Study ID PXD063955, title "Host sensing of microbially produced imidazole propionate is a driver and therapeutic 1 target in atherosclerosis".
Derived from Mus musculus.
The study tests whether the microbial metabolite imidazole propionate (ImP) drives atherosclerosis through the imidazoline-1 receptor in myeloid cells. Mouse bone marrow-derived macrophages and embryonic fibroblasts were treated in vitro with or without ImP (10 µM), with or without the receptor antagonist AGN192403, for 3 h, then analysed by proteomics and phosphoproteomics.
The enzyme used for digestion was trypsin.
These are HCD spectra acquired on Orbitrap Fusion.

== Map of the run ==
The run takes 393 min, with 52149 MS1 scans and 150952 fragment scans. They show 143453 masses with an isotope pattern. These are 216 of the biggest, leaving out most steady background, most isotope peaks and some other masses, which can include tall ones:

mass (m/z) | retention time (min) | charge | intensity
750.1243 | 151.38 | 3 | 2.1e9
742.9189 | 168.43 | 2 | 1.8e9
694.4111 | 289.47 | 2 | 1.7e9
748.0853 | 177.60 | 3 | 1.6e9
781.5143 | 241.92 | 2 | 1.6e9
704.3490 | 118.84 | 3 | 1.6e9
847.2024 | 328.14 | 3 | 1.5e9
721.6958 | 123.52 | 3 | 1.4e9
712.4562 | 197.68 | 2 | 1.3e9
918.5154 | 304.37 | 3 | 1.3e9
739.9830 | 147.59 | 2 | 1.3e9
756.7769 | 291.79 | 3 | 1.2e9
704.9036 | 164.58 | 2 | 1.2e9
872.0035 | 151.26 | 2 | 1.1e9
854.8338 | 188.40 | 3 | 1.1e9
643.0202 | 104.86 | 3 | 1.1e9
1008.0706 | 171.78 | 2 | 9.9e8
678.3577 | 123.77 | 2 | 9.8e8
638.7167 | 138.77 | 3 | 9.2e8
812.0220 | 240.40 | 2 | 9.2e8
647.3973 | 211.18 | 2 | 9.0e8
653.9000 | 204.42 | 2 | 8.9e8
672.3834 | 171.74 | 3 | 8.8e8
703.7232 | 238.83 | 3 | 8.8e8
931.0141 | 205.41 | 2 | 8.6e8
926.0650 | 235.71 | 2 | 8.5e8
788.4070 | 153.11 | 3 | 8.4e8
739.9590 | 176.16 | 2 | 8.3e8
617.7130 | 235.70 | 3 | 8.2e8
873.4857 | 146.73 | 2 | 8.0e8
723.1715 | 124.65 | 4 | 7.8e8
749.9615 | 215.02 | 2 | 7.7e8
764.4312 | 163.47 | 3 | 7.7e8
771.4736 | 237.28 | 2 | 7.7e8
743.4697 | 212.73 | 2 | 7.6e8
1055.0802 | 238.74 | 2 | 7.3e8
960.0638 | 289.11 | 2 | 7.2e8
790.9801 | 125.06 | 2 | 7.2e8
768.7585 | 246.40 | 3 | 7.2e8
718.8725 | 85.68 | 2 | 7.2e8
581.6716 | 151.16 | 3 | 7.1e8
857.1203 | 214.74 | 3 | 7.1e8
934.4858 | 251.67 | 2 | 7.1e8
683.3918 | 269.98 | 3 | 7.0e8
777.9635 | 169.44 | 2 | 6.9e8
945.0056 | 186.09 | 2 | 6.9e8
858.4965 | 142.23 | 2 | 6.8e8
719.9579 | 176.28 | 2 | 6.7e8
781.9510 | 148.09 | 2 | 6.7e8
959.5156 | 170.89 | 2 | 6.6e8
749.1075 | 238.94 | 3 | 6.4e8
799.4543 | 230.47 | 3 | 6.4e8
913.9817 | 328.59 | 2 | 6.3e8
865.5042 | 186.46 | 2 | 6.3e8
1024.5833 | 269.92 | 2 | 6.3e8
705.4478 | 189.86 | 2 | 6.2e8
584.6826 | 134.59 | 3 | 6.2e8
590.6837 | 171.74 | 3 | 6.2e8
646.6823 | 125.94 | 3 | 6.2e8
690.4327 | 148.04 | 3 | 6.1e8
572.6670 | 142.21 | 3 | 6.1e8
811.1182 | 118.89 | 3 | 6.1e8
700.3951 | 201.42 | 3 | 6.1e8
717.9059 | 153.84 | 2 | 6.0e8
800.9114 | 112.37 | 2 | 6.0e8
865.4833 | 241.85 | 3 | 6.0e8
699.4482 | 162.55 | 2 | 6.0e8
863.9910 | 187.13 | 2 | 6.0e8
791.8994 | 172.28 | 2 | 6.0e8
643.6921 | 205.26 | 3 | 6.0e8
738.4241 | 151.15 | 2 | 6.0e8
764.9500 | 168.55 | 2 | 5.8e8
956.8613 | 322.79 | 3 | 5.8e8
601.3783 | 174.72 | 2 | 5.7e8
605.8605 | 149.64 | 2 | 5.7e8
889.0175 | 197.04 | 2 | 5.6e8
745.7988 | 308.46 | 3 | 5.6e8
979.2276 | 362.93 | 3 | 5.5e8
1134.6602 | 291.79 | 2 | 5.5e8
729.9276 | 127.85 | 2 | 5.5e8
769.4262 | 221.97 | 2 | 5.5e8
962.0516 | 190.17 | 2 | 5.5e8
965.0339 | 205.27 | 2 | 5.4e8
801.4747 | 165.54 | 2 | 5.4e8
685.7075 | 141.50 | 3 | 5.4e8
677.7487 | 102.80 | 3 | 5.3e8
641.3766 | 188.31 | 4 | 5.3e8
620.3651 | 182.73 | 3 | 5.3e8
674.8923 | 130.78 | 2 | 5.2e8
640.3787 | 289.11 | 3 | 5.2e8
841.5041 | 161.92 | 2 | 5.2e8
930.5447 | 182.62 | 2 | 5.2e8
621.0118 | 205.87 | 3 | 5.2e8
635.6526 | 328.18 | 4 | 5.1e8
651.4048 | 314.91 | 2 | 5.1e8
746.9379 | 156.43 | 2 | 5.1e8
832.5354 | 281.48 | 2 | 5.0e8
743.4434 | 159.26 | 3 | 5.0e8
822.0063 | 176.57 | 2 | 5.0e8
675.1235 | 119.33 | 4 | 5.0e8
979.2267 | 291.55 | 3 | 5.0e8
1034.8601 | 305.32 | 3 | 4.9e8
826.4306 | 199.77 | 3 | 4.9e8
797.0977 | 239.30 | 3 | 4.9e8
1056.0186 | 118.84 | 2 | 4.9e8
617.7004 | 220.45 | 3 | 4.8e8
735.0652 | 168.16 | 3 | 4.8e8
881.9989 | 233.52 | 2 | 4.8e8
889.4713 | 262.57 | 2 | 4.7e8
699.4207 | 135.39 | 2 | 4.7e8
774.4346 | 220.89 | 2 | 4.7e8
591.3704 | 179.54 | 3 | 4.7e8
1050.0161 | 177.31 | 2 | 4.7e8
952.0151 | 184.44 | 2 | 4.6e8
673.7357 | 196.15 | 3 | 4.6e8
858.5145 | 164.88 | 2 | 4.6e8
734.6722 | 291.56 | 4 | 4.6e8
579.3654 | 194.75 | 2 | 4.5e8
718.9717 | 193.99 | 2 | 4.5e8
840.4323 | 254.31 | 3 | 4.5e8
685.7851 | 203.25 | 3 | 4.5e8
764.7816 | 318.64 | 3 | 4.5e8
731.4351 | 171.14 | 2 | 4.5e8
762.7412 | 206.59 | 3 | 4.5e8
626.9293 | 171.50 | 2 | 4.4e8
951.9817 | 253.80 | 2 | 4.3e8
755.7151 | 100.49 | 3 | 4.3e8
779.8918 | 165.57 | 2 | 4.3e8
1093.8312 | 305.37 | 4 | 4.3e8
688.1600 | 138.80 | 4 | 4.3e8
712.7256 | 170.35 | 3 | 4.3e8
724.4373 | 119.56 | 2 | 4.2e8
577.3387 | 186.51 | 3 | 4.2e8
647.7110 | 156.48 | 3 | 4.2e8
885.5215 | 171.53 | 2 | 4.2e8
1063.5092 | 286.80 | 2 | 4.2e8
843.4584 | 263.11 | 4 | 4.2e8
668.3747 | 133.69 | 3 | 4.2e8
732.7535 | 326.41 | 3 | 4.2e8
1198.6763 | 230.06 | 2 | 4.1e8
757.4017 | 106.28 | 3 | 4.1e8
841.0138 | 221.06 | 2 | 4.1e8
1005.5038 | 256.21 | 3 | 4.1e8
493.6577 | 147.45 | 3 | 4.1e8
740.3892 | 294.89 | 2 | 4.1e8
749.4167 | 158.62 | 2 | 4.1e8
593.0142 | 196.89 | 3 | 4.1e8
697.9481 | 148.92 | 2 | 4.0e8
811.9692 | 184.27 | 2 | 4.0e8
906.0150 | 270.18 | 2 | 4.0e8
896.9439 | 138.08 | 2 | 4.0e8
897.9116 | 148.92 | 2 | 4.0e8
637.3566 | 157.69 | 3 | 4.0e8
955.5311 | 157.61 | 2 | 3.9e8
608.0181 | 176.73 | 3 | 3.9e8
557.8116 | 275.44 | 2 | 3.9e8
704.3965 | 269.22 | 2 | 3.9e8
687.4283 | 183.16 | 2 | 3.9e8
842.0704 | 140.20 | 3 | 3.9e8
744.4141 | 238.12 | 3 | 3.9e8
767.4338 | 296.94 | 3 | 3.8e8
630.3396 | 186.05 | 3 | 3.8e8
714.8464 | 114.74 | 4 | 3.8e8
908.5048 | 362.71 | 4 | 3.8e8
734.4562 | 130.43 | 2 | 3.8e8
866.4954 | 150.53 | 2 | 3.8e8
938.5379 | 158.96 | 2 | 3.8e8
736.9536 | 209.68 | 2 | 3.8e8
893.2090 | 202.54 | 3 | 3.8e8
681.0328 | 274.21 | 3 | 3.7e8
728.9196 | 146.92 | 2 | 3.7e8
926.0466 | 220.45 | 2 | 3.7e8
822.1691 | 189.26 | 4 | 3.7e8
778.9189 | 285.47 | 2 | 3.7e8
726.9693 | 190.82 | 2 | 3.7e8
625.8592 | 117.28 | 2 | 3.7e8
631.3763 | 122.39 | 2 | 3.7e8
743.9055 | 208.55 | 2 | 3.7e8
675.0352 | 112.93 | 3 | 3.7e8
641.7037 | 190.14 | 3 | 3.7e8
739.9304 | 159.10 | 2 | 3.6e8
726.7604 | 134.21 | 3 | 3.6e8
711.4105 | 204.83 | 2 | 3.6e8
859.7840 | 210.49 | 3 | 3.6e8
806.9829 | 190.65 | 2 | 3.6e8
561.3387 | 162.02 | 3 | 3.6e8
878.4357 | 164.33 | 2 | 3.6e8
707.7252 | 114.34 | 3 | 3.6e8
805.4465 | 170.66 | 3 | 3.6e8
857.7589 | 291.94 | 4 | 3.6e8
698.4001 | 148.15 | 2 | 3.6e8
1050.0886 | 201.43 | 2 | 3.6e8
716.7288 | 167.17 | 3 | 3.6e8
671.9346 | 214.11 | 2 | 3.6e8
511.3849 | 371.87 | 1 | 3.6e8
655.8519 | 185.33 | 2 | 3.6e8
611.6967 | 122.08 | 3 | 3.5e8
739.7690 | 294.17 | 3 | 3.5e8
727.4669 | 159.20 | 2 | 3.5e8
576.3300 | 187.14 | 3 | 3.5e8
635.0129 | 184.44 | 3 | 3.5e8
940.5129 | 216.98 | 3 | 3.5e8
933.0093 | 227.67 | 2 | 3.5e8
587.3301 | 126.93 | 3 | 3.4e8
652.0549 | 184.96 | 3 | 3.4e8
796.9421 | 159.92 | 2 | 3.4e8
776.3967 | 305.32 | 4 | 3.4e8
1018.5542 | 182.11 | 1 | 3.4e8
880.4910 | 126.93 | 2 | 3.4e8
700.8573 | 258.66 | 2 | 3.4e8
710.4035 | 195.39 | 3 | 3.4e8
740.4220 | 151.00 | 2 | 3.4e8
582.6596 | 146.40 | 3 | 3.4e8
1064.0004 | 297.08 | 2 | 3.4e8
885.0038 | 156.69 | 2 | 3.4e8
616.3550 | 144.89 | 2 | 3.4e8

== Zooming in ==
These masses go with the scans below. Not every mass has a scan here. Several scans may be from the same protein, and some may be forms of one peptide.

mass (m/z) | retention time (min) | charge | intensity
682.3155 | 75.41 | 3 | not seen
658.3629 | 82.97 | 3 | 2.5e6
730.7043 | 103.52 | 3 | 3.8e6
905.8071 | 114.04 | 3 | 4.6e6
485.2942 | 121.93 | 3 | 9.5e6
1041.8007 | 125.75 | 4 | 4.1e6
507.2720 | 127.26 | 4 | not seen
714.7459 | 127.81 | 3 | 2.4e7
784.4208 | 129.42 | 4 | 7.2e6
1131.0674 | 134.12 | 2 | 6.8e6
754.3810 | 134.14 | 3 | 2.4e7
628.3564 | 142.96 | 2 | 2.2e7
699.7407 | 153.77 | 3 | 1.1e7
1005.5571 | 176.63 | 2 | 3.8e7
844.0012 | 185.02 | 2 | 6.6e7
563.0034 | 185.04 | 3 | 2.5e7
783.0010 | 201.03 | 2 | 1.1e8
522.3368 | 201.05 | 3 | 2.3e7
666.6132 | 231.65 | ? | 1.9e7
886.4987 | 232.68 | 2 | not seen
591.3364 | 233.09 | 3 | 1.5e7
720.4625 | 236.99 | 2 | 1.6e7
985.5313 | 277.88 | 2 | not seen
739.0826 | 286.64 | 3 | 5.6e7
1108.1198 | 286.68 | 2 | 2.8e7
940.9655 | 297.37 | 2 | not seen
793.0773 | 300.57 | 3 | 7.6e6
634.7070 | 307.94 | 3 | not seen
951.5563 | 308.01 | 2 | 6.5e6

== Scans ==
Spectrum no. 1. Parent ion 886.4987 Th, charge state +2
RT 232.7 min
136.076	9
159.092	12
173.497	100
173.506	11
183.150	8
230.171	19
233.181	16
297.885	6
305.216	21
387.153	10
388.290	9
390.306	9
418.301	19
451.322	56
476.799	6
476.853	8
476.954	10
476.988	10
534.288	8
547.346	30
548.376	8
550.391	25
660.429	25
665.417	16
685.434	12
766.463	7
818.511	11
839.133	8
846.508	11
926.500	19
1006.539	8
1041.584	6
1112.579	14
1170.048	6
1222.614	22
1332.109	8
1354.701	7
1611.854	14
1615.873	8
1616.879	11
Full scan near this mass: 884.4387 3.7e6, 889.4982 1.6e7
Annotation:
imm(W)	159.092
cleaved tag	305.216
a1	390.306
b1	418.301
y1	451.322
b2	547.346
y2	550.391
b3	660.429
y3	665.417
y4	766.463
a4	818.511
b4	846.508
y5	926.500
b5	1006.539
y6	1112.579
b7	1222.614
y8	1354.701
Candidates, best first:
1) (tmtpro)-LELWC(cam)TDVK(tmtpro): 0.99
Protein: 26S proteasome non-ATPase regulatory subunit 13 (Psmd13, Q9WVJ2)

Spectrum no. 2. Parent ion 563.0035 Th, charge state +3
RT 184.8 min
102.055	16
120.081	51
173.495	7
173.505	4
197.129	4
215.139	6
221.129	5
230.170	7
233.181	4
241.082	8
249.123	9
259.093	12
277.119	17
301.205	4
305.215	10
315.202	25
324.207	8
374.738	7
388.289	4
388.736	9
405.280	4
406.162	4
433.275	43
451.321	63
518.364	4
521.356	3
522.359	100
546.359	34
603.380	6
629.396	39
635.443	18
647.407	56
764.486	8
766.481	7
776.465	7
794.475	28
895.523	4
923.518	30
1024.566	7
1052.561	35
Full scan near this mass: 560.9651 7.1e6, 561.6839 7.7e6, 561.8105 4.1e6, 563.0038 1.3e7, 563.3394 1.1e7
Annotation:
imm(E)	102.055
imm(F)	120.081
int LT-H2O	197.129
int LT	215.139
int TF-CO	221.129
int EE-H2O	241.082
int TF	249.123
int EE	259.093
int FE	277.119
cleaved tag	305.215
a1	405.280
int FEE	406.162
b1	433.275
y1	451.321
a2	518.364
y2	522.359
b2	546.359
b3-H2O	629.396
y3	635.443
b3	647.407
y4	764.486
a4	766.481
b4-H2O	776.465
b4	794.475
a5	895.523
b5	923.518
a6	1024.566
b6	1052.561
Candidates, best first:
1) (tmtpro)-QLTFEEIAK(tmtpro): 0.99
Protein: 26S proteasome non-ATPase regulatory subunit 13 (Psmd13, Q9WVJ2)

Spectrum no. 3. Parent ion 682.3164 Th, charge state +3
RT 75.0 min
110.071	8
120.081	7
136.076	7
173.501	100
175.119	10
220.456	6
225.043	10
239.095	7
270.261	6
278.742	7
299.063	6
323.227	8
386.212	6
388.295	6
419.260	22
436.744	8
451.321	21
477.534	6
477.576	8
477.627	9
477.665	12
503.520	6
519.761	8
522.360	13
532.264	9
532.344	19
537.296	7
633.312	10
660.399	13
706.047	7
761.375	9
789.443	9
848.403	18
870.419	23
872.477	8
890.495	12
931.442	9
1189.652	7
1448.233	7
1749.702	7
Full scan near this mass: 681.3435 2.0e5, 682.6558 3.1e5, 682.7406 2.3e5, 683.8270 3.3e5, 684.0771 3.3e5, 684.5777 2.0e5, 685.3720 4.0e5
Annotation:
y1	175.119
b1	419.260
y4	532.264
b2	532.344
y5	633.312
b3	660.399
y6	761.375
b4	789.443
y7	848.403
b5-H2O	872.477
b5	890.495
y8-CH4SO	931.442
Candidates, best first:
1) (tmtpro)-NIQETC(cam)M(ox)SQTGWNR: 0.90
Protein: Glucose-6-phosphate 1-dehydrogenase X (G6pdx, Q00612)

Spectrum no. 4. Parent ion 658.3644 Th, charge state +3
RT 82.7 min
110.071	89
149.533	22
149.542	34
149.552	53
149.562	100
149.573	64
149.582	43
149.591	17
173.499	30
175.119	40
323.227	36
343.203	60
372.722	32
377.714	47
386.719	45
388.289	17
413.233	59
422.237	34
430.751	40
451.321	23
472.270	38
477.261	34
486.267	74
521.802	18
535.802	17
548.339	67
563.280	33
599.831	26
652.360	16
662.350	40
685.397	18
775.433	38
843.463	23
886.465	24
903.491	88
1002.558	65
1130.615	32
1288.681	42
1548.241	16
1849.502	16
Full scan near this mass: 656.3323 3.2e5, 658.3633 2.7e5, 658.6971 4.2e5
Annotation:
imm(H)	110.071
y1	175.119
b4²⁺	343.203
b5-H2O²⁺	377.714
b5²⁺	386.719
b6-H2O²⁺	413.233
b6²⁺	422.237
b7-H2O²⁺	477.261
b7²⁺	486.267
b8²⁺	535.802
b3	548.339
y5	563.280
b9²⁺	599.831
precursor-H2O³⁺	652.360
y6	662.350
b4	685.397
y7	775.433
b6	843.463
y8-NH3	886.465
y8	903.491
y9	1002.558
y10	1130.615
y12	1288.681
Candidates, best first:
1) (tmtpro)-AATHSAQVQLVSEATR: 0.99
Protein: UPF0488 protein C8orf33 homolog (Q3U6N9)

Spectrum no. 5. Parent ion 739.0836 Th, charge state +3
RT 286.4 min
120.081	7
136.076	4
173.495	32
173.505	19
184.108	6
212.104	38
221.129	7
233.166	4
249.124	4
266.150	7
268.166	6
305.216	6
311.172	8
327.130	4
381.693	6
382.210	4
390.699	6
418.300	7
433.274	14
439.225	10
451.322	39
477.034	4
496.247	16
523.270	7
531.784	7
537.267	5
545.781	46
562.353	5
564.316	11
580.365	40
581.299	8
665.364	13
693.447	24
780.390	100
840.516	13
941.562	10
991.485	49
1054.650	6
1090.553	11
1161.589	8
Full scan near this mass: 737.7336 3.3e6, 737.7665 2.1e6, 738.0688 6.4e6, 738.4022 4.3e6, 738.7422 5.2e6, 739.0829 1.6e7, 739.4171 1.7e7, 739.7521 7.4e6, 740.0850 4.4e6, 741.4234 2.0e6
Annotation:
imm(F)	120.081
int PN-CO	184.108
int PN	212.104
int TF-CO	221.129
int TF	249.124
cleaved tag	305.216
int PNV	311.172
int DPN	327.130
int PNVA	382.210
b1	433.274
y1	451.322
y2-H2O	562.353
b2	564.316
y2	580.365
b3	665.364
y3	693.447
b4	780.390
y4	840.516
y5	941.562
b6	991.485
y6	1054.650
b7	1090.553
b8	1161.589
Candidates, best first:
1) (tmtpro)-QMTDPNVALTFLEK(tmtpro): 0.99
Protein: 26S proteasome non-ATPase regulatory subunit 13 (Psmd13, Q9WVJ2)

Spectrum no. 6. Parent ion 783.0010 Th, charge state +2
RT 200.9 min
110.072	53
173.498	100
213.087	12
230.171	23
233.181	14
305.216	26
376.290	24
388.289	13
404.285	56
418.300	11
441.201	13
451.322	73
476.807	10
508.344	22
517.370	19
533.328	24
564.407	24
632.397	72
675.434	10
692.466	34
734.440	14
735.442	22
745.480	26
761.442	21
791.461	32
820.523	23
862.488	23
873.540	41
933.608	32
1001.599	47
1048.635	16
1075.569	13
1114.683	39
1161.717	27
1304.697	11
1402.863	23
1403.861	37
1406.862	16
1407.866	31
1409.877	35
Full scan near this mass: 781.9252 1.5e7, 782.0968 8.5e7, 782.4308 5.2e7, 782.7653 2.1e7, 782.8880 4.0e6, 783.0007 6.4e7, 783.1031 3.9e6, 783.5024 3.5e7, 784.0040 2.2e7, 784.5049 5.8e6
Annotation:
cleaved tag	305.216
a1	376.290
b1	404.285
y1	451.322
b2	517.370
y2	564.407
b3	632.397
y3-NH3	675.434
y3	692.466
b4	745.480
y4	820.523
b5	873.540
y5	933.608
b6	1001.599
y6	1048.635
b7	1114.683
y7	1161.717
Candidates, best first:
1) (tmtpro)-VLDLQQIK(tmtpro): 0.99
Protein: 26S proteasome non-ATPase regulatory subunit 13 (Psmd13, Q9WVJ2)
Looks chimeric with: (tmtpro)-LDIDTPDIDIHGPEGK(tmtpro), charge 3, m/z 781.76; its peaks: y2 508.344, b2 533.328, y4 734.440, b4 761.442, y5 791.461, b5 862.488

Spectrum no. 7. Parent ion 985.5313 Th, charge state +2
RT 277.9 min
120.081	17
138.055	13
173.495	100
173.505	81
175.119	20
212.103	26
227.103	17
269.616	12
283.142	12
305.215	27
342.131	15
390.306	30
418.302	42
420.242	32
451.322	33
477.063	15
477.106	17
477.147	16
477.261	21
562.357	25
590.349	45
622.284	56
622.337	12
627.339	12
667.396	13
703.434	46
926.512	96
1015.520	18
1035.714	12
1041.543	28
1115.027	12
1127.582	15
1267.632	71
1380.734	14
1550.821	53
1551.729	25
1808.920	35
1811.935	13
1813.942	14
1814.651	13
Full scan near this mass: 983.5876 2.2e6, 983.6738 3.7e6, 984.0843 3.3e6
Annotation:
imm(F)	120.081
y1	175.119
int PE	227.103
cleaved tag	305.215
int PED	342.131
b1	420.242
b2	477.261
a3	562.357
b3	590.349
b4	703.434
y8	926.512
y9	1041.543
b8-H2O	1127.582
y11	1267.632
y12	1380.734
y14	1550.821
Candidates, best first:
1) (tmtpro)-DGLLPEDTFIVGYAR: 0.99
Protein: Glucose-6-phosphate 1-dehydrogenase X (G6pdx, Q00612)

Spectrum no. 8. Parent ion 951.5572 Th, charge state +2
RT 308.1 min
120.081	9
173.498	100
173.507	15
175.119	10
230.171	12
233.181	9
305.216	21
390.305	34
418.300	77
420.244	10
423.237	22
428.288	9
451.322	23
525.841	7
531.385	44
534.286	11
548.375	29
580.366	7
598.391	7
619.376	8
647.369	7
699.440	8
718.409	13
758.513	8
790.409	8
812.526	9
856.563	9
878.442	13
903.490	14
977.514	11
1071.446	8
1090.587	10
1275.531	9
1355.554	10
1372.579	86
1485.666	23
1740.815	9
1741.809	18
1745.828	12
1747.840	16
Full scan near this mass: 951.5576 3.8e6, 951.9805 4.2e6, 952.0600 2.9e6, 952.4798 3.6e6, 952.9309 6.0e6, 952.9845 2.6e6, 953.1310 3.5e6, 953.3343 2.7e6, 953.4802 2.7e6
Annotation:
imm(F)	120.081
cleaved tag	305.216
b1	420.244
y1	451.322
b2	534.286
y2	598.391
a3	619.376
b3	647.369
y3	699.440
b4	718.409
y4	812.526
b5	878.442
b6	977.514
b7	1090.587
Candidates, best first:
1) (tmtpro)-DNIAC(cam)VILTFK(tmtpro): 0.99
Protein: Glucose-6-phosphate 1-dehydrogenase X (G6pdx, Q00612)

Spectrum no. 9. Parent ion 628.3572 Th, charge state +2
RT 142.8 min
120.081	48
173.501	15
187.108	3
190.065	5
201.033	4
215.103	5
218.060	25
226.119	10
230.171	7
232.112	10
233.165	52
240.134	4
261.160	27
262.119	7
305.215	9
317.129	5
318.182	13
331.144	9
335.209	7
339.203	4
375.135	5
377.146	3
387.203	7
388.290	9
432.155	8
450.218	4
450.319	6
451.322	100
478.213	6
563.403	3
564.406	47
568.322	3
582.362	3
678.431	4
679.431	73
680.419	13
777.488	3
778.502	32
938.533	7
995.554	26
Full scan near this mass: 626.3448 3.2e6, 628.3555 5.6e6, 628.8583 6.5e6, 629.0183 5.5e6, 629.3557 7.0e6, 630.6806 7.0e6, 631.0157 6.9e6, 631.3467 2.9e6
Annotation:
imm(F)	120.081
int VD-CO	187.108
int GC(cam)-CO	190.065
int VD	215.103
int GC(cam)	218.060
a2	233.165
b2	261.160
cleaved tag	305.215
int GC(cam)V	317.129
b3	318.182
int LGC(cam)	331.144
int C(cam)VD	375.135
int GC(cam)VD	432.155
a4	450.218
y1	451.322
b4	478.213
y2	564.406
y3	679.431
y4	778.502
y5	938.533
y6	995.554
Candidates, best first:
1) FLGC(cam)VDIK(tmtpro): 0.99
Protein: 26S proteasome non-ATPase regulatory subunit 13 (Psmd13, Q9WVJ2)

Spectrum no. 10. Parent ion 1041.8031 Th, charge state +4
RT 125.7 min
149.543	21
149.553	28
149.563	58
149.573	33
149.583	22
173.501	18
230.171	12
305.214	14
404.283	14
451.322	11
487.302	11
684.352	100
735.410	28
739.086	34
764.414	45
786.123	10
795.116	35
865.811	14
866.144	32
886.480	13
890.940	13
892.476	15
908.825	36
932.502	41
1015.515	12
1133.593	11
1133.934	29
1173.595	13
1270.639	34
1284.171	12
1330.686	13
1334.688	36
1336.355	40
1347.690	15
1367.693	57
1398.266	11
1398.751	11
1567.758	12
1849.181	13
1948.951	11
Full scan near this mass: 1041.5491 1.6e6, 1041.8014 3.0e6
Annotation:
cleaved tag	305.214
b1	404.283
y4	487.302
y13²⁺	684.352
b9²⁺	735.410
b13³⁺	739.086
b5	764.414
b15³⁺	795.116
b17³⁺	865.811
b17³⁺ 13C	866.144
y8	886.480
b18³⁺	908.825
b19³⁺	932.502
y9	1015.515
y27³⁺	1133.593
y27³⁺ 13C	1133.934
y11	1173.595
y12	1270.639
y13	1367.693
b19²⁺	1398.266
Candidates, best first:
1) (tmtpro)-VSGTN(deam)GSEK(tmtpro)PSEK(tmtpro)PAPDEAPPSAEAQAEQLAR picked at isotope +2: 0.90
Protein: UPF0488 protein C8orf33 homolog (Q3U6N9)

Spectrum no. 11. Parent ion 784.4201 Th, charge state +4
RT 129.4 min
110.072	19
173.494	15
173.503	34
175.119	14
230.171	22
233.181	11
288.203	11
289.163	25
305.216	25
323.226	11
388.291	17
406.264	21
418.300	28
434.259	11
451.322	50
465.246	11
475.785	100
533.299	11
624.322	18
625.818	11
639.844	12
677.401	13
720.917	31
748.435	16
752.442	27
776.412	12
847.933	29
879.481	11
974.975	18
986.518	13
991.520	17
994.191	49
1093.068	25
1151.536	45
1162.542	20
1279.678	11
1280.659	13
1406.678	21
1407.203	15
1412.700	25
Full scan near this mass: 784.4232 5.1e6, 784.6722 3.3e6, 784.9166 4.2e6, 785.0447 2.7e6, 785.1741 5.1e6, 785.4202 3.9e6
Annotation:
cleaved tag	305.216
y1	451.322
b1	465.246
y5²⁺	475.785
y6²⁺	533.299
y8-NH3²⁺	625.818
b3	677.401
b7²⁺	720.917
b4	748.435
y13²⁺	847.933
b5	879.481
b15²⁺	1093.068
Candidates, best first:
1) (tmtpro)-C(cam)LVAMEK(tmtpro)PATTGSDDVRDEK(tmtpro): 0.90
Protein: Glucose-6-phosphate 1-dehydrogenase X (G6pdx, Q00612)

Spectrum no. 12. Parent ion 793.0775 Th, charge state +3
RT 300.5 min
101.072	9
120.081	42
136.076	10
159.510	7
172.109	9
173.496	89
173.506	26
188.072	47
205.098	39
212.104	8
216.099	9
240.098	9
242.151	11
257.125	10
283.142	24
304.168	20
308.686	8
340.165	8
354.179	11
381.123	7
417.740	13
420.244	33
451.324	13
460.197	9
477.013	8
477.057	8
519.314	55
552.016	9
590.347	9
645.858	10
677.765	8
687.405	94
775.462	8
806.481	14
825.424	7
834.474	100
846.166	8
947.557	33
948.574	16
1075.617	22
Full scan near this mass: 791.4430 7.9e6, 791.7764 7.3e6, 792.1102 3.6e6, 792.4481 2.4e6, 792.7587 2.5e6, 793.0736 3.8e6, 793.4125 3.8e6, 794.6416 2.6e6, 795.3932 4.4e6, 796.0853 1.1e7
Annotation:
imm(Q)	101.072
imm(F)	120.081
y1	205.098
int GPG	212.104
int QS	216.099
int LQ	242.151
int QQ	257.125
int PGQ	283.142
y2	304.168
int GPGQ	340.165
int PGQA	354.179
b1	420.244
b2	519.314
b4	687.405
a5	806.481
b5	834.474
b6	947.557
b7	1075.617
Candidates, best first:
1) (tmtpro)-DVPAFLQQSQSSGPGQAAVW: 0.90
Protein: 26S proteasome non-ATPase regulatory subunit 13 (Psmd13, Q9WVJ2)

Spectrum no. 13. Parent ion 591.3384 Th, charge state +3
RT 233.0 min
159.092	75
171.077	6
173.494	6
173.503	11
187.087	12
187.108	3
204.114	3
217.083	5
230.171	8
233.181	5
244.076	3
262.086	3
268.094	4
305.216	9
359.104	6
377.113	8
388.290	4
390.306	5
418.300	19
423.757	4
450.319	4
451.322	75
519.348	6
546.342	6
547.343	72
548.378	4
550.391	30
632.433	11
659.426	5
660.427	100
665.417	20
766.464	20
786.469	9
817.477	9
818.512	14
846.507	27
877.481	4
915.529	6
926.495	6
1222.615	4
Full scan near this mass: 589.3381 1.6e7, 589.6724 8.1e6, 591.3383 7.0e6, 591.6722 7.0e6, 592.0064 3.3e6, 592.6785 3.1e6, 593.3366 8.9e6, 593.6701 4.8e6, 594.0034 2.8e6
Same neutral mass as scan 1, in a different charge state and at about the same time. The peaks in common include that scan's b3, b4, b7, y1, y2, y3, y4 and y5.
Annotation:
imm(W)	159.092
int TD	217.083
int C(cam)T-H2O	244.076
int C(cam)T	262.086
cleaved tag	305.216
int C(cam)TD-H2O	359.104
int C(cam)TD	377.113
a1	390.306
b1	418.300
y1	451.322
a2	519.348
b2	547.343
y2	550.391
a3	632.433
b3	660.427
y3	665.417
y4	766.464
a4	818.512
b4	846.507
y5	926.495
b7	1222.615
Candidates, best first:
1) (tmtpro)-LELWC(cam)TDVK(tmtpro): 0.99
Protein: 26S proteasome non-ATPase regulatory subunit 13 (Psmd13, Q9WVJ2)

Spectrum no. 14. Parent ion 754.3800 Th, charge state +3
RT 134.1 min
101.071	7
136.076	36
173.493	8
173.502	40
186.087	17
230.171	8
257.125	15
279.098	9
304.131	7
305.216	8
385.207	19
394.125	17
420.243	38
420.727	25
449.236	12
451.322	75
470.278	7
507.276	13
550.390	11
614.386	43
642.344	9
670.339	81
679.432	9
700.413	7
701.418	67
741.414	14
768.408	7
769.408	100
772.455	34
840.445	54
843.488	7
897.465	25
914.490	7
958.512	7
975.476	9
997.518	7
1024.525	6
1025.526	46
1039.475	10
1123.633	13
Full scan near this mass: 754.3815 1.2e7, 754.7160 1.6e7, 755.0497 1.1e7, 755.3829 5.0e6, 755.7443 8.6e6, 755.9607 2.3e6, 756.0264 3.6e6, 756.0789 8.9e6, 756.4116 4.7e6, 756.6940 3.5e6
Annotation:
imm(Q)	101.071
imm(Y)	136.076
int GQ	186.087
int AGQ	257.125
int YD	279.098
cleaved tag	305.216
int YDD	394.125
b1	420.243
y1	451.322
b2	507.276
y2	614.386
a3	642.344
b3	670.339
y3	701.418
a4	741.414
b4	769.408
y4	772.455
b5	840.445
y5	843.488
b6	897.465
y6	958.512
b7	1025.526
Candidates, best first:
1) (tmtpro)-N(deam)SYVAGQYDDAASYK(tmtpro): 0.99
Protein: Glucose-6-phosphate 1-dehydrogenase X (G6pdx, Q00612)

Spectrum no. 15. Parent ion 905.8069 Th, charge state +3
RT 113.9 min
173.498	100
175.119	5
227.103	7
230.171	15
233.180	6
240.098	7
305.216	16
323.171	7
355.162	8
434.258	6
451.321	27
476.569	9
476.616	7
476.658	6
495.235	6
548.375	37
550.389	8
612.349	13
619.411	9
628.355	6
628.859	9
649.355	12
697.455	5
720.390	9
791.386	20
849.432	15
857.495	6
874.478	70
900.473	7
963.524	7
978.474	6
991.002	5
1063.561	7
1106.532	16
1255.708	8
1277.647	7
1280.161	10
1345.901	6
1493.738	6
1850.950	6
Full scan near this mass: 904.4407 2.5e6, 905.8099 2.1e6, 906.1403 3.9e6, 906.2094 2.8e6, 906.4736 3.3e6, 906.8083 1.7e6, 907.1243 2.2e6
Annotation:
cleaved tag	305.216
b1	434.258
y1	451.321
y2	550.389
b5²⁺	612.349
y3	697.455
b4	791.386
y4	857.495
Candidates, best first:
1) (tmtpro)-EQNDK(tmtpro)PYC(cam)QSC(cam)FVK(tmtpro): 0.99
Protein: Paxillin (Pxn, Q8VI36)

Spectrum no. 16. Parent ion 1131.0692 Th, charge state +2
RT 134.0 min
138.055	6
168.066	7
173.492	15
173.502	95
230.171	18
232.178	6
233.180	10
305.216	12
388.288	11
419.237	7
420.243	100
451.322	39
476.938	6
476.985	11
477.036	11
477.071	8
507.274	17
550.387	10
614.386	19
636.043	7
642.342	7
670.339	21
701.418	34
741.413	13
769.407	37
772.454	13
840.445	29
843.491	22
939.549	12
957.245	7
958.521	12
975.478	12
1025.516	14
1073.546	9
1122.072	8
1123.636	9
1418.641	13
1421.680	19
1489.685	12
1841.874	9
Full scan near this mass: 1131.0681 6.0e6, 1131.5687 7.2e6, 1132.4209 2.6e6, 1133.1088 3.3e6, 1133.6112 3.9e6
The same neutral mass as scan 14, in a different charge state and at about the same time. The peaks in common include that scan's b5, b7, y1, y2, y3, y4, y5 and y6.
Annotation:
cleaved tag	305.216
b1	420.243
y1	451.322
b2	507.274
y2	614.386
a3	642.342
b3	670.339
y3	701.418
a4	741.413
b4	769.407
y4	772.454
b5	840.445
y5	843.491
y6	958.521
b7	1025.516
y7	1073.546
precursor-H2O²⁺	1122.072
b10	1418.641
y10	1421.680
b11	1489.685
y14	1841.874
Candidates, best first:
1) (tmtpro)-N(deam)SYVAGQYDDAASYK(tmtpro): 0.99
Protein: Glucose-6-phosphate 1-dehydrogenase X (G6pdx, Q00612)

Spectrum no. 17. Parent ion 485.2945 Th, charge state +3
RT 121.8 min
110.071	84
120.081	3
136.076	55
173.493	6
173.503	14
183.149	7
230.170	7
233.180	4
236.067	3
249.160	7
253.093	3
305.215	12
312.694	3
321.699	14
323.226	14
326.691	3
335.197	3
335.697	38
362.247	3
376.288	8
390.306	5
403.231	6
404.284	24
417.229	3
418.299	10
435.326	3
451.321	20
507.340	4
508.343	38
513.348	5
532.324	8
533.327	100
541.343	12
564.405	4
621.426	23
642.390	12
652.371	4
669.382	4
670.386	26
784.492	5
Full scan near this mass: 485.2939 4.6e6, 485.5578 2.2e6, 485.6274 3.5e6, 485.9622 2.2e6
Annotation:
imm(H)	110.071
imm(Y)	136.076
int DH	253.093
cleaved tag	305.215
b3-H2O²⁺	326.691
b3²⁺	335.697
a1	390.306
b4²⁺	417.229
b1	418.299
y1	451.321
y2	508.343
b2	533.327
y3	621.426
a3	642.390
b3-H2O	652.371
b3	670.386
y4	784.492
Candidates, best first:
1) (tmtpro)-IDHYLGK(tmtpro): 0.99
Protein: Glucose-6-phosphate 1-dehydrogenase X (G6pdx, Q00612)

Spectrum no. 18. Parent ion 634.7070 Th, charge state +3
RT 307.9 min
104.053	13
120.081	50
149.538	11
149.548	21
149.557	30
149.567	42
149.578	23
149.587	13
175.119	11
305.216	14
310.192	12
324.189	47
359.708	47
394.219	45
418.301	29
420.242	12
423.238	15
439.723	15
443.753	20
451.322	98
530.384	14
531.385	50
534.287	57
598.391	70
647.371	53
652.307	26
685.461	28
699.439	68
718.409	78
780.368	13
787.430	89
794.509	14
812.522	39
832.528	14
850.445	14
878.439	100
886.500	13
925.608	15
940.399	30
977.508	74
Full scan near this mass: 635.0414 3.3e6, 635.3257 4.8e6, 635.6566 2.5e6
Same neutral mass as scan 8, at another charge and at about the same time. Recurring here: that scan's b3, b4, b5, b6, y1, y2, y3 and y4.
Annotation:
imm(F)	120.081
cleaved tag	305.216
b1	420.242
y1	451.322
b2	534.287
y2	598.391
b3	647.371
y3	699.439
b4	718.409
y4-H2O	794.509
y4	812.522
a5	850.445
b5	878.439
y5	925.608
b6	977.508
Candidates, best first:
1) (tmtpro)-DNIAC(cam)VILTFK(tmtpro): 0.99
Protein: Glucose-6-phosphate 1-dehydrogenase X (G6pdx, Q00612)
Looks chimeric with: (tmtpro)-IIPGFMC(cam)QGGDFTR, charge 3, m/z 634.99; its peaks: y1 175.119, y3 423.238, b2 531.385, y6 652.307, b4 685.461, y7 780.368, b5 832.528, y8 940.399

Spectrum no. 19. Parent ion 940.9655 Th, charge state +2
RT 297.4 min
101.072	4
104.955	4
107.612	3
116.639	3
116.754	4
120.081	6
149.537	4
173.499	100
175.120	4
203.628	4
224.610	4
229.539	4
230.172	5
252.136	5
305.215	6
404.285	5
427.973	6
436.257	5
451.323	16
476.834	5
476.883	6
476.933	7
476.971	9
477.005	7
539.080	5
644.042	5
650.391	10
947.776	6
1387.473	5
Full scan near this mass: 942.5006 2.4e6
Annotation: none
Candidates, best first: no confident match

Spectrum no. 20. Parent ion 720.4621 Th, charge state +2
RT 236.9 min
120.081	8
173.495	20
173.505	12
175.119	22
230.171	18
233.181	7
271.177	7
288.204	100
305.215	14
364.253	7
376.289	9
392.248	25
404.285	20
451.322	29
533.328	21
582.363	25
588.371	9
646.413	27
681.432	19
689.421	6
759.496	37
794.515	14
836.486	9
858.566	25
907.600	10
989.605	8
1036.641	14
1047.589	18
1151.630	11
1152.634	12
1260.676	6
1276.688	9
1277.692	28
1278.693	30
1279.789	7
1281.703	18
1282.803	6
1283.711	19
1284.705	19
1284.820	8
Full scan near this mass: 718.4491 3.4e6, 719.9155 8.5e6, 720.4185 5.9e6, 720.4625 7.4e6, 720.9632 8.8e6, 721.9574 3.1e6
Annotation:
cleaved tag	305.215
a1	376.289
b1	404.285
y1	451.322
b2	533.328
y2	582.363
b3	646.413
y3	681.432
b4	759.496
y4	794.515
b5	858.566
y5	907.600
b6	989.605
y6	1036.641
Candidates, best first:
1) (tmtpro)-VELLVMK(tmtpro): 0.99
Protein: 26S proteasome non-ATPase regulatory subunit 13 (Psmd13, Q9WVJ2)
Looks chimeric with: (tmtpro)-SPVTFLSDLR, charge 2, m/z 719.92; its peaks: y1 175.119, y2 288.204, b3 588.371, b4 689.421, b5 836.486, y9 1047.589, b8 1151.630

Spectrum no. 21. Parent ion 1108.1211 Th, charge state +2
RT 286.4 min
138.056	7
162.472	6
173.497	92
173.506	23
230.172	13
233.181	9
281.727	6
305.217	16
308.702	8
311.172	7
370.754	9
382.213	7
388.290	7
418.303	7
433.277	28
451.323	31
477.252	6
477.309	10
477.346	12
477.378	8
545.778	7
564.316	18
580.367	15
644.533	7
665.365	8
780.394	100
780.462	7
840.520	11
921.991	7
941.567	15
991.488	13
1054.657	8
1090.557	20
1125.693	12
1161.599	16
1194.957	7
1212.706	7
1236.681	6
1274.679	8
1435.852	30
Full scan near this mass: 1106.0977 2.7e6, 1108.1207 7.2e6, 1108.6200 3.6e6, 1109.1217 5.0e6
The same neutral mass as scan 5, at another charge and at about the same time. Recurring here: scan 5's b6, b7, b8, y1, y2, y4, y5 and y6.
Annotation:
cleaved tag	305.217
int PNV	311.172
int PNVA	382.213
b1	433.277
y1	451.323
b2	564.316
y2	580.367
b3	665.365
b4	780.394
y4	840.520
y5	941.567
b6	991.488
y6	1054.657
b7	1090.557
y7	1125.693
b8	1161.599
b9	1274.679
y10	1435.852
Candidates, best first:
1) (tmtpro)-QMTDPNVALTFLEK(tmtpro): 0.99
Protein: 26S proteasome non-ATPase regulatory subunit 13 (Psmd13, Q9WVJ2)

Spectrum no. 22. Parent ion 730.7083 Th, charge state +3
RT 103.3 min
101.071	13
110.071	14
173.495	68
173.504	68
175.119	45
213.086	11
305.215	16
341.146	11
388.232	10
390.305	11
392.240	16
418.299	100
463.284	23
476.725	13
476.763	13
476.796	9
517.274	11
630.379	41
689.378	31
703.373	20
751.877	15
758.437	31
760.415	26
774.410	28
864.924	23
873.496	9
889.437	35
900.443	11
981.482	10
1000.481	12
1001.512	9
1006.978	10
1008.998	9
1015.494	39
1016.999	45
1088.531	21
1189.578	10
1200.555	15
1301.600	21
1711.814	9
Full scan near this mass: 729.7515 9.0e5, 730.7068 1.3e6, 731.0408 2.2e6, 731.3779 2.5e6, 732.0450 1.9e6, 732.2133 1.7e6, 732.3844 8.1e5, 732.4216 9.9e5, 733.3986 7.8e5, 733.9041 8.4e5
Annotation:
imm(Q)	101.071
y1	175.119
int PD	213.086
cleaved tag	305.215
int PDQ	341.146
y3	388.232
a1	390.305
b1	418.299
y4	517.274
b3	630.379
y6	703.373
b4	758.437
y7	774.410
y8	889.437
b6	1001.512
y10	1088.531
y11	1189.578
Candidates, best first:
1) (tmtpro)-LPDQQDTAQDASVEVNR: 0.90
Protein: Golgin subfamily A member 3 (Golga3, P55937)

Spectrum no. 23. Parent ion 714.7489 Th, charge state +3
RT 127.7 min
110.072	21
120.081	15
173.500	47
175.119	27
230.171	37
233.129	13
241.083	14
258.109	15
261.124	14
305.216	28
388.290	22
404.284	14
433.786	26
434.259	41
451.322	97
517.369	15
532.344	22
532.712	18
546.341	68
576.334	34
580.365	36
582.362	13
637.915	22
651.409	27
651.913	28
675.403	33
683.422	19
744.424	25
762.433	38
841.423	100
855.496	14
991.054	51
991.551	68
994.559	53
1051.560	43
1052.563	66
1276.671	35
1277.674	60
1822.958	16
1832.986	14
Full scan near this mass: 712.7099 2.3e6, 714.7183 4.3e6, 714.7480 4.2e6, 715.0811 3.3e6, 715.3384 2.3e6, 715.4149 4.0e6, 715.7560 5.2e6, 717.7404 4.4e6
Annotation:
y1	175.119
cleaved tag	305.216
b2²⁺	433.786
b1	434.259
b4²⁺	546.341
b6²⁺	651.409
b6²⁺ 13C	651.913
y7	841.423
y9	1051.560
y11	1276.671
Candidates, best first:
1) (tmtpro)-EK(tmtpro)PQPIPYVYGSR: 0.90
Protein: Glucose-6-phosphate 1-dehydrogenase X (G6pdx, Q00612)

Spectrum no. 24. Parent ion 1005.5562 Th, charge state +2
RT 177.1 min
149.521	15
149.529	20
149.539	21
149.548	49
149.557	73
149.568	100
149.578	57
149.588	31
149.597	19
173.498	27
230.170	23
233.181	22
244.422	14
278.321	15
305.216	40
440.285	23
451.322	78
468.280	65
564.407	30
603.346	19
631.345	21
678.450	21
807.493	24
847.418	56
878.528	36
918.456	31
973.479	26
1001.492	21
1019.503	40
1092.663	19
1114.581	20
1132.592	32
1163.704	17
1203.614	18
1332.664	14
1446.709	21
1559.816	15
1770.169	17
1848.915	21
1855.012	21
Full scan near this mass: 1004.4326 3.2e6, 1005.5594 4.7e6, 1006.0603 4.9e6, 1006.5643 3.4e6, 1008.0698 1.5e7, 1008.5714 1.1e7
Annotation: none
Candidates, best first: none found

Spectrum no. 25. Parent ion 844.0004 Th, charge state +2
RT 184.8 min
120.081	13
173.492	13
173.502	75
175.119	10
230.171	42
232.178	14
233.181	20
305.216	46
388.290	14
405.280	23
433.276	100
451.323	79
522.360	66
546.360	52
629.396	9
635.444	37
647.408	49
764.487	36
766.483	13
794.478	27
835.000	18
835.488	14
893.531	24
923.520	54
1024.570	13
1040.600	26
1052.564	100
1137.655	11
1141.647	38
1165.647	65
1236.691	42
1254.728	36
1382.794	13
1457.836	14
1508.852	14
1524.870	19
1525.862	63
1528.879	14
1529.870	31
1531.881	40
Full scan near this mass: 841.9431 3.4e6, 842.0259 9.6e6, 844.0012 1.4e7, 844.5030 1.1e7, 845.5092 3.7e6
Same neutral mass as scan 2, in a different charge state and at about the same time. Recurring here: scan 2's b3, b4, b5, b6, y1, y2, y3 and y4.
Annotation:
imm(F)	120.081
cleaved tag	305.216
a1	405.280
b1	433.276
y1	451.323
y2	522.360
b2	546.360
b3-H2O	629.396
y3	635.444
b3	647.408
y4	764.487
a4	766.483
b4	794.478
precursor-H2O²⁺	835.000
precursor-NH3²⁺	835.488
y5	893.531
b5	923.520
a6	1024.570
y6	1040.600
b6	1052.564
a7	1137.655
y7	1141.647
b7	1165.647
b8	1236.691
y8	1254.728
Candidates, best first:
1) (tmtpro)-QLTFEEIAK(tmtpro): 0.99
Protein: 26S proteasome non-ATPase regulatory subunit 13 (Psmd13, Q9WVJ2)

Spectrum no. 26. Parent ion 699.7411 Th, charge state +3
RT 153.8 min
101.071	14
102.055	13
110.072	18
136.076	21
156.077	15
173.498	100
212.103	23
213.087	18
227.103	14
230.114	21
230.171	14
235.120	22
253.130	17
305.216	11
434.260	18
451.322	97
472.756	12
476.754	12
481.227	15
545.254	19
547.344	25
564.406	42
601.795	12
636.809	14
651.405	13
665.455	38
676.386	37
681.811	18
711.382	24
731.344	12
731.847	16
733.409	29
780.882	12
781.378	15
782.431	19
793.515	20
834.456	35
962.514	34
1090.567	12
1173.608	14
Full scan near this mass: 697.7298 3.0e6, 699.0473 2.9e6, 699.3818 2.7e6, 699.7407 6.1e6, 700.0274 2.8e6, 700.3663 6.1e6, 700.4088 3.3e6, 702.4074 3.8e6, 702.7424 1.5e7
Annotation:
imm(Q)	101.071
imm(E)	102.055
int TQ-H2O	212.103
int TQ	230.114
cleaved tag	305.216
b1	434.260
y1	451.322
b2	547.344
y2	564.406
y3	665.455
b3	676.386
b4	733.409
y4	793.515
b5	834.456
b6	962.514
b7	1090.567
b8-H2O	1173.608
Candidates, best first:
1) (tmtpro)-ELEGTQQTLQTIK(tmtpro): 0.99
Protein: Golgin subfamily A member 3 (Golga3, P55937)

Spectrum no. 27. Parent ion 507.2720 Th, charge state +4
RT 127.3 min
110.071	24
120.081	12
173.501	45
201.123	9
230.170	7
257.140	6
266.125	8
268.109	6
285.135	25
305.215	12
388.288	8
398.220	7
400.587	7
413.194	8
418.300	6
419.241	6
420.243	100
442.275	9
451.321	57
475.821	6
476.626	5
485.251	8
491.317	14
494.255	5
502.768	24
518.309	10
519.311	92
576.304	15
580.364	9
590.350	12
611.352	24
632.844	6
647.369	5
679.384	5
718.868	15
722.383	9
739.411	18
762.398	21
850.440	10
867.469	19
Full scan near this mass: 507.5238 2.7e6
Annotation:
imm(H)	110.071
imm(F)	120.081
int FH-CO	257.140
int HQ	266.125
int FH	285.135
cleaved tag	305.215
int IFH	398.220
int FHQ	413.194
b1	420.243
y1	451.321
a2	491.317
y5-NH3²⁺	494.255
y5²⁺	502.768
b2	519.311
y6²⁺	576.304
b3	590.350
y2	611.352
y7²⁺	632.844
b4	647.369
y9²⁺	718.868
y3-NH3	722.383
y3	739.411
b5	762.398
y4-NH3	850.440
y4	867.469
Candidates, best first:
1) (tmtpro)-DVAGDIFHQQC(cam)K(tmtpro): 0.99
Protein: Glucose-6-phosphate 1-dehydrogenase X (G6pdx, Q00612)

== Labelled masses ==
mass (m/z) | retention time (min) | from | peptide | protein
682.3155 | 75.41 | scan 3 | (tmtpro)-NIQETC(cam)M(ox)SQTGWNR | G6pdx
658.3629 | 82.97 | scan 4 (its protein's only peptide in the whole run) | (tmtpro)-AATHSAQVQLVSEATR | UPF0488 protein C8orf33 homolog (Q3U6N9) (rests on one peptide)
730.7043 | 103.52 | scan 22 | (tmtpro)-LPDQQDTAQDASVEVNR | Golga3
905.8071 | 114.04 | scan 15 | (tmtpro)-EQNDK(tmtpro)PYC(cam)QSC(cam)FVK(tmtpro) | Pxn
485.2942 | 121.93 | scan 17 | (tmtpro)-IDHYLGK(tmtpro) | G6pdx
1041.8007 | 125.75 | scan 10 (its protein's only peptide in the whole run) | (tmtpro)-VSGTN(deam)GSEK(tmtpro)PSEK(tmtpro)PAPDEAPPSAEAQAEQLAR picked at isotope +2 | UPF0488 protein C8orf33 homolog (Q3U6N9) (rests on one peptide)
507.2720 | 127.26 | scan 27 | (tmtpro)-DVAGDIFHQQC(cam)K(tmtpro) | G6pdx
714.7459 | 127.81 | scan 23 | (tmtpro)-EK(tmtpro)PQPIPYVYGSR | G6pdx
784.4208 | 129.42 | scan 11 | (tmtpro)-C(cam)LVAMEK(tmtpro)PATTGSDDVRDEK(tmtpro) | G6pdx
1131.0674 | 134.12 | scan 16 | (tmtpro)-N(deam)SYVAGQYDDAASYK(tmtpro) | G6pdx
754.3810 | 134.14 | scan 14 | (tmtpro)-N(deam)SYVAGQYDDAASYK(tmtpro) | G6pdx
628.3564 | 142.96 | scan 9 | FLGC(cam)VDIK(tmtpro) | Psmd13
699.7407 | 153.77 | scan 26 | (tmtpro)-ELEGTQQTLQTIK(tmtpro) | Golga3
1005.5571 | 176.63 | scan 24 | unknown | -
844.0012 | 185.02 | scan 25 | (tmtpro)-QLTFEEIAK(tmtpro) | Psmd13
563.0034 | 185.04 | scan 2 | (tmtpro)-QLTFEEIAK(tmtpro) | Psmd13
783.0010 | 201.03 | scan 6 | (tmtpro)-VLDLQQIK(tmtpro) | Psmd13
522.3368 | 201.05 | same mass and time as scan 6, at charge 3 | (tmtpro)-VLDLQQIK(tmtpro) | Psmd13
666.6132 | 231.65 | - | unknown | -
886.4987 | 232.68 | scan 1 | (tmtpro)-LELWC(cam)TDVK(tmtpro) | Psmd13
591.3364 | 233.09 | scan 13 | (tmtpro)-LELWC(cam)TDVK(tmtpro) | Psmd13
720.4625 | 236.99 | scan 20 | (tmtpro)-VELLVMK(tmtpro) | Psmd13
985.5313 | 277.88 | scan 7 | (tmtpro)-DGLLPEDTFIVGYAR | G6pdx
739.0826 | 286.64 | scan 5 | (tmtpro)-QMTDPNVALTFLEK(tmtpro) | Psmd13
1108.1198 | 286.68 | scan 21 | (tmtpro)-QMTDPNVALTFLEK(tmtpro) | Psmd13
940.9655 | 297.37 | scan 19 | unknown | -
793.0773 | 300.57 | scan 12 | (tmtpro)-DVPAFLQQSQSSGPGQAAVW | Psmd13
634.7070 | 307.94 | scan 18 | (tmtpro)-DNIAC(cam)VILTFK(tmtpro) | G6pdx
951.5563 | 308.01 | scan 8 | (tmtpro)-DNIAC(cam)VILTFK(tmtpro) | G6pdx

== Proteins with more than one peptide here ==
- Scans 1, 2, 5, 6, 9, 12, 13, 20, 21 and 25: 7 peptides of 26S proteasome non-ATPase regulatory subunit 13 (Psmd13, Q9WVJ2). These scans cover residues 3-22, 86-99, 179-186, 290-298, 307-313, 340-347 and 353-361 of its 376 residues.
- Scans 3, 7, 8, 11, 14, 16, 17, 18, 23 and 27: 8 peptides of Glucose-6-phosphate 1-dehydrogenase X (G6pdx, Q00612). These scans cover residues 58-72, 105-119, 153-166, 199-205, 228-238, 269-288, 375-386 and 475-487 of its 515 residues.
- Scans 4 and 10: 2 peptides of UPF0488 protein C8orf33 homolog (Q3U6N9). These scans cover residues 74-105 and 176-191 of its 222 residues.
- Scans 22 and 26: 2 peptides of Golgin subfamily A member 3 (Golga3, P55937). These scans cover residues 37-53 and 1313-1325 of its 1487 residues.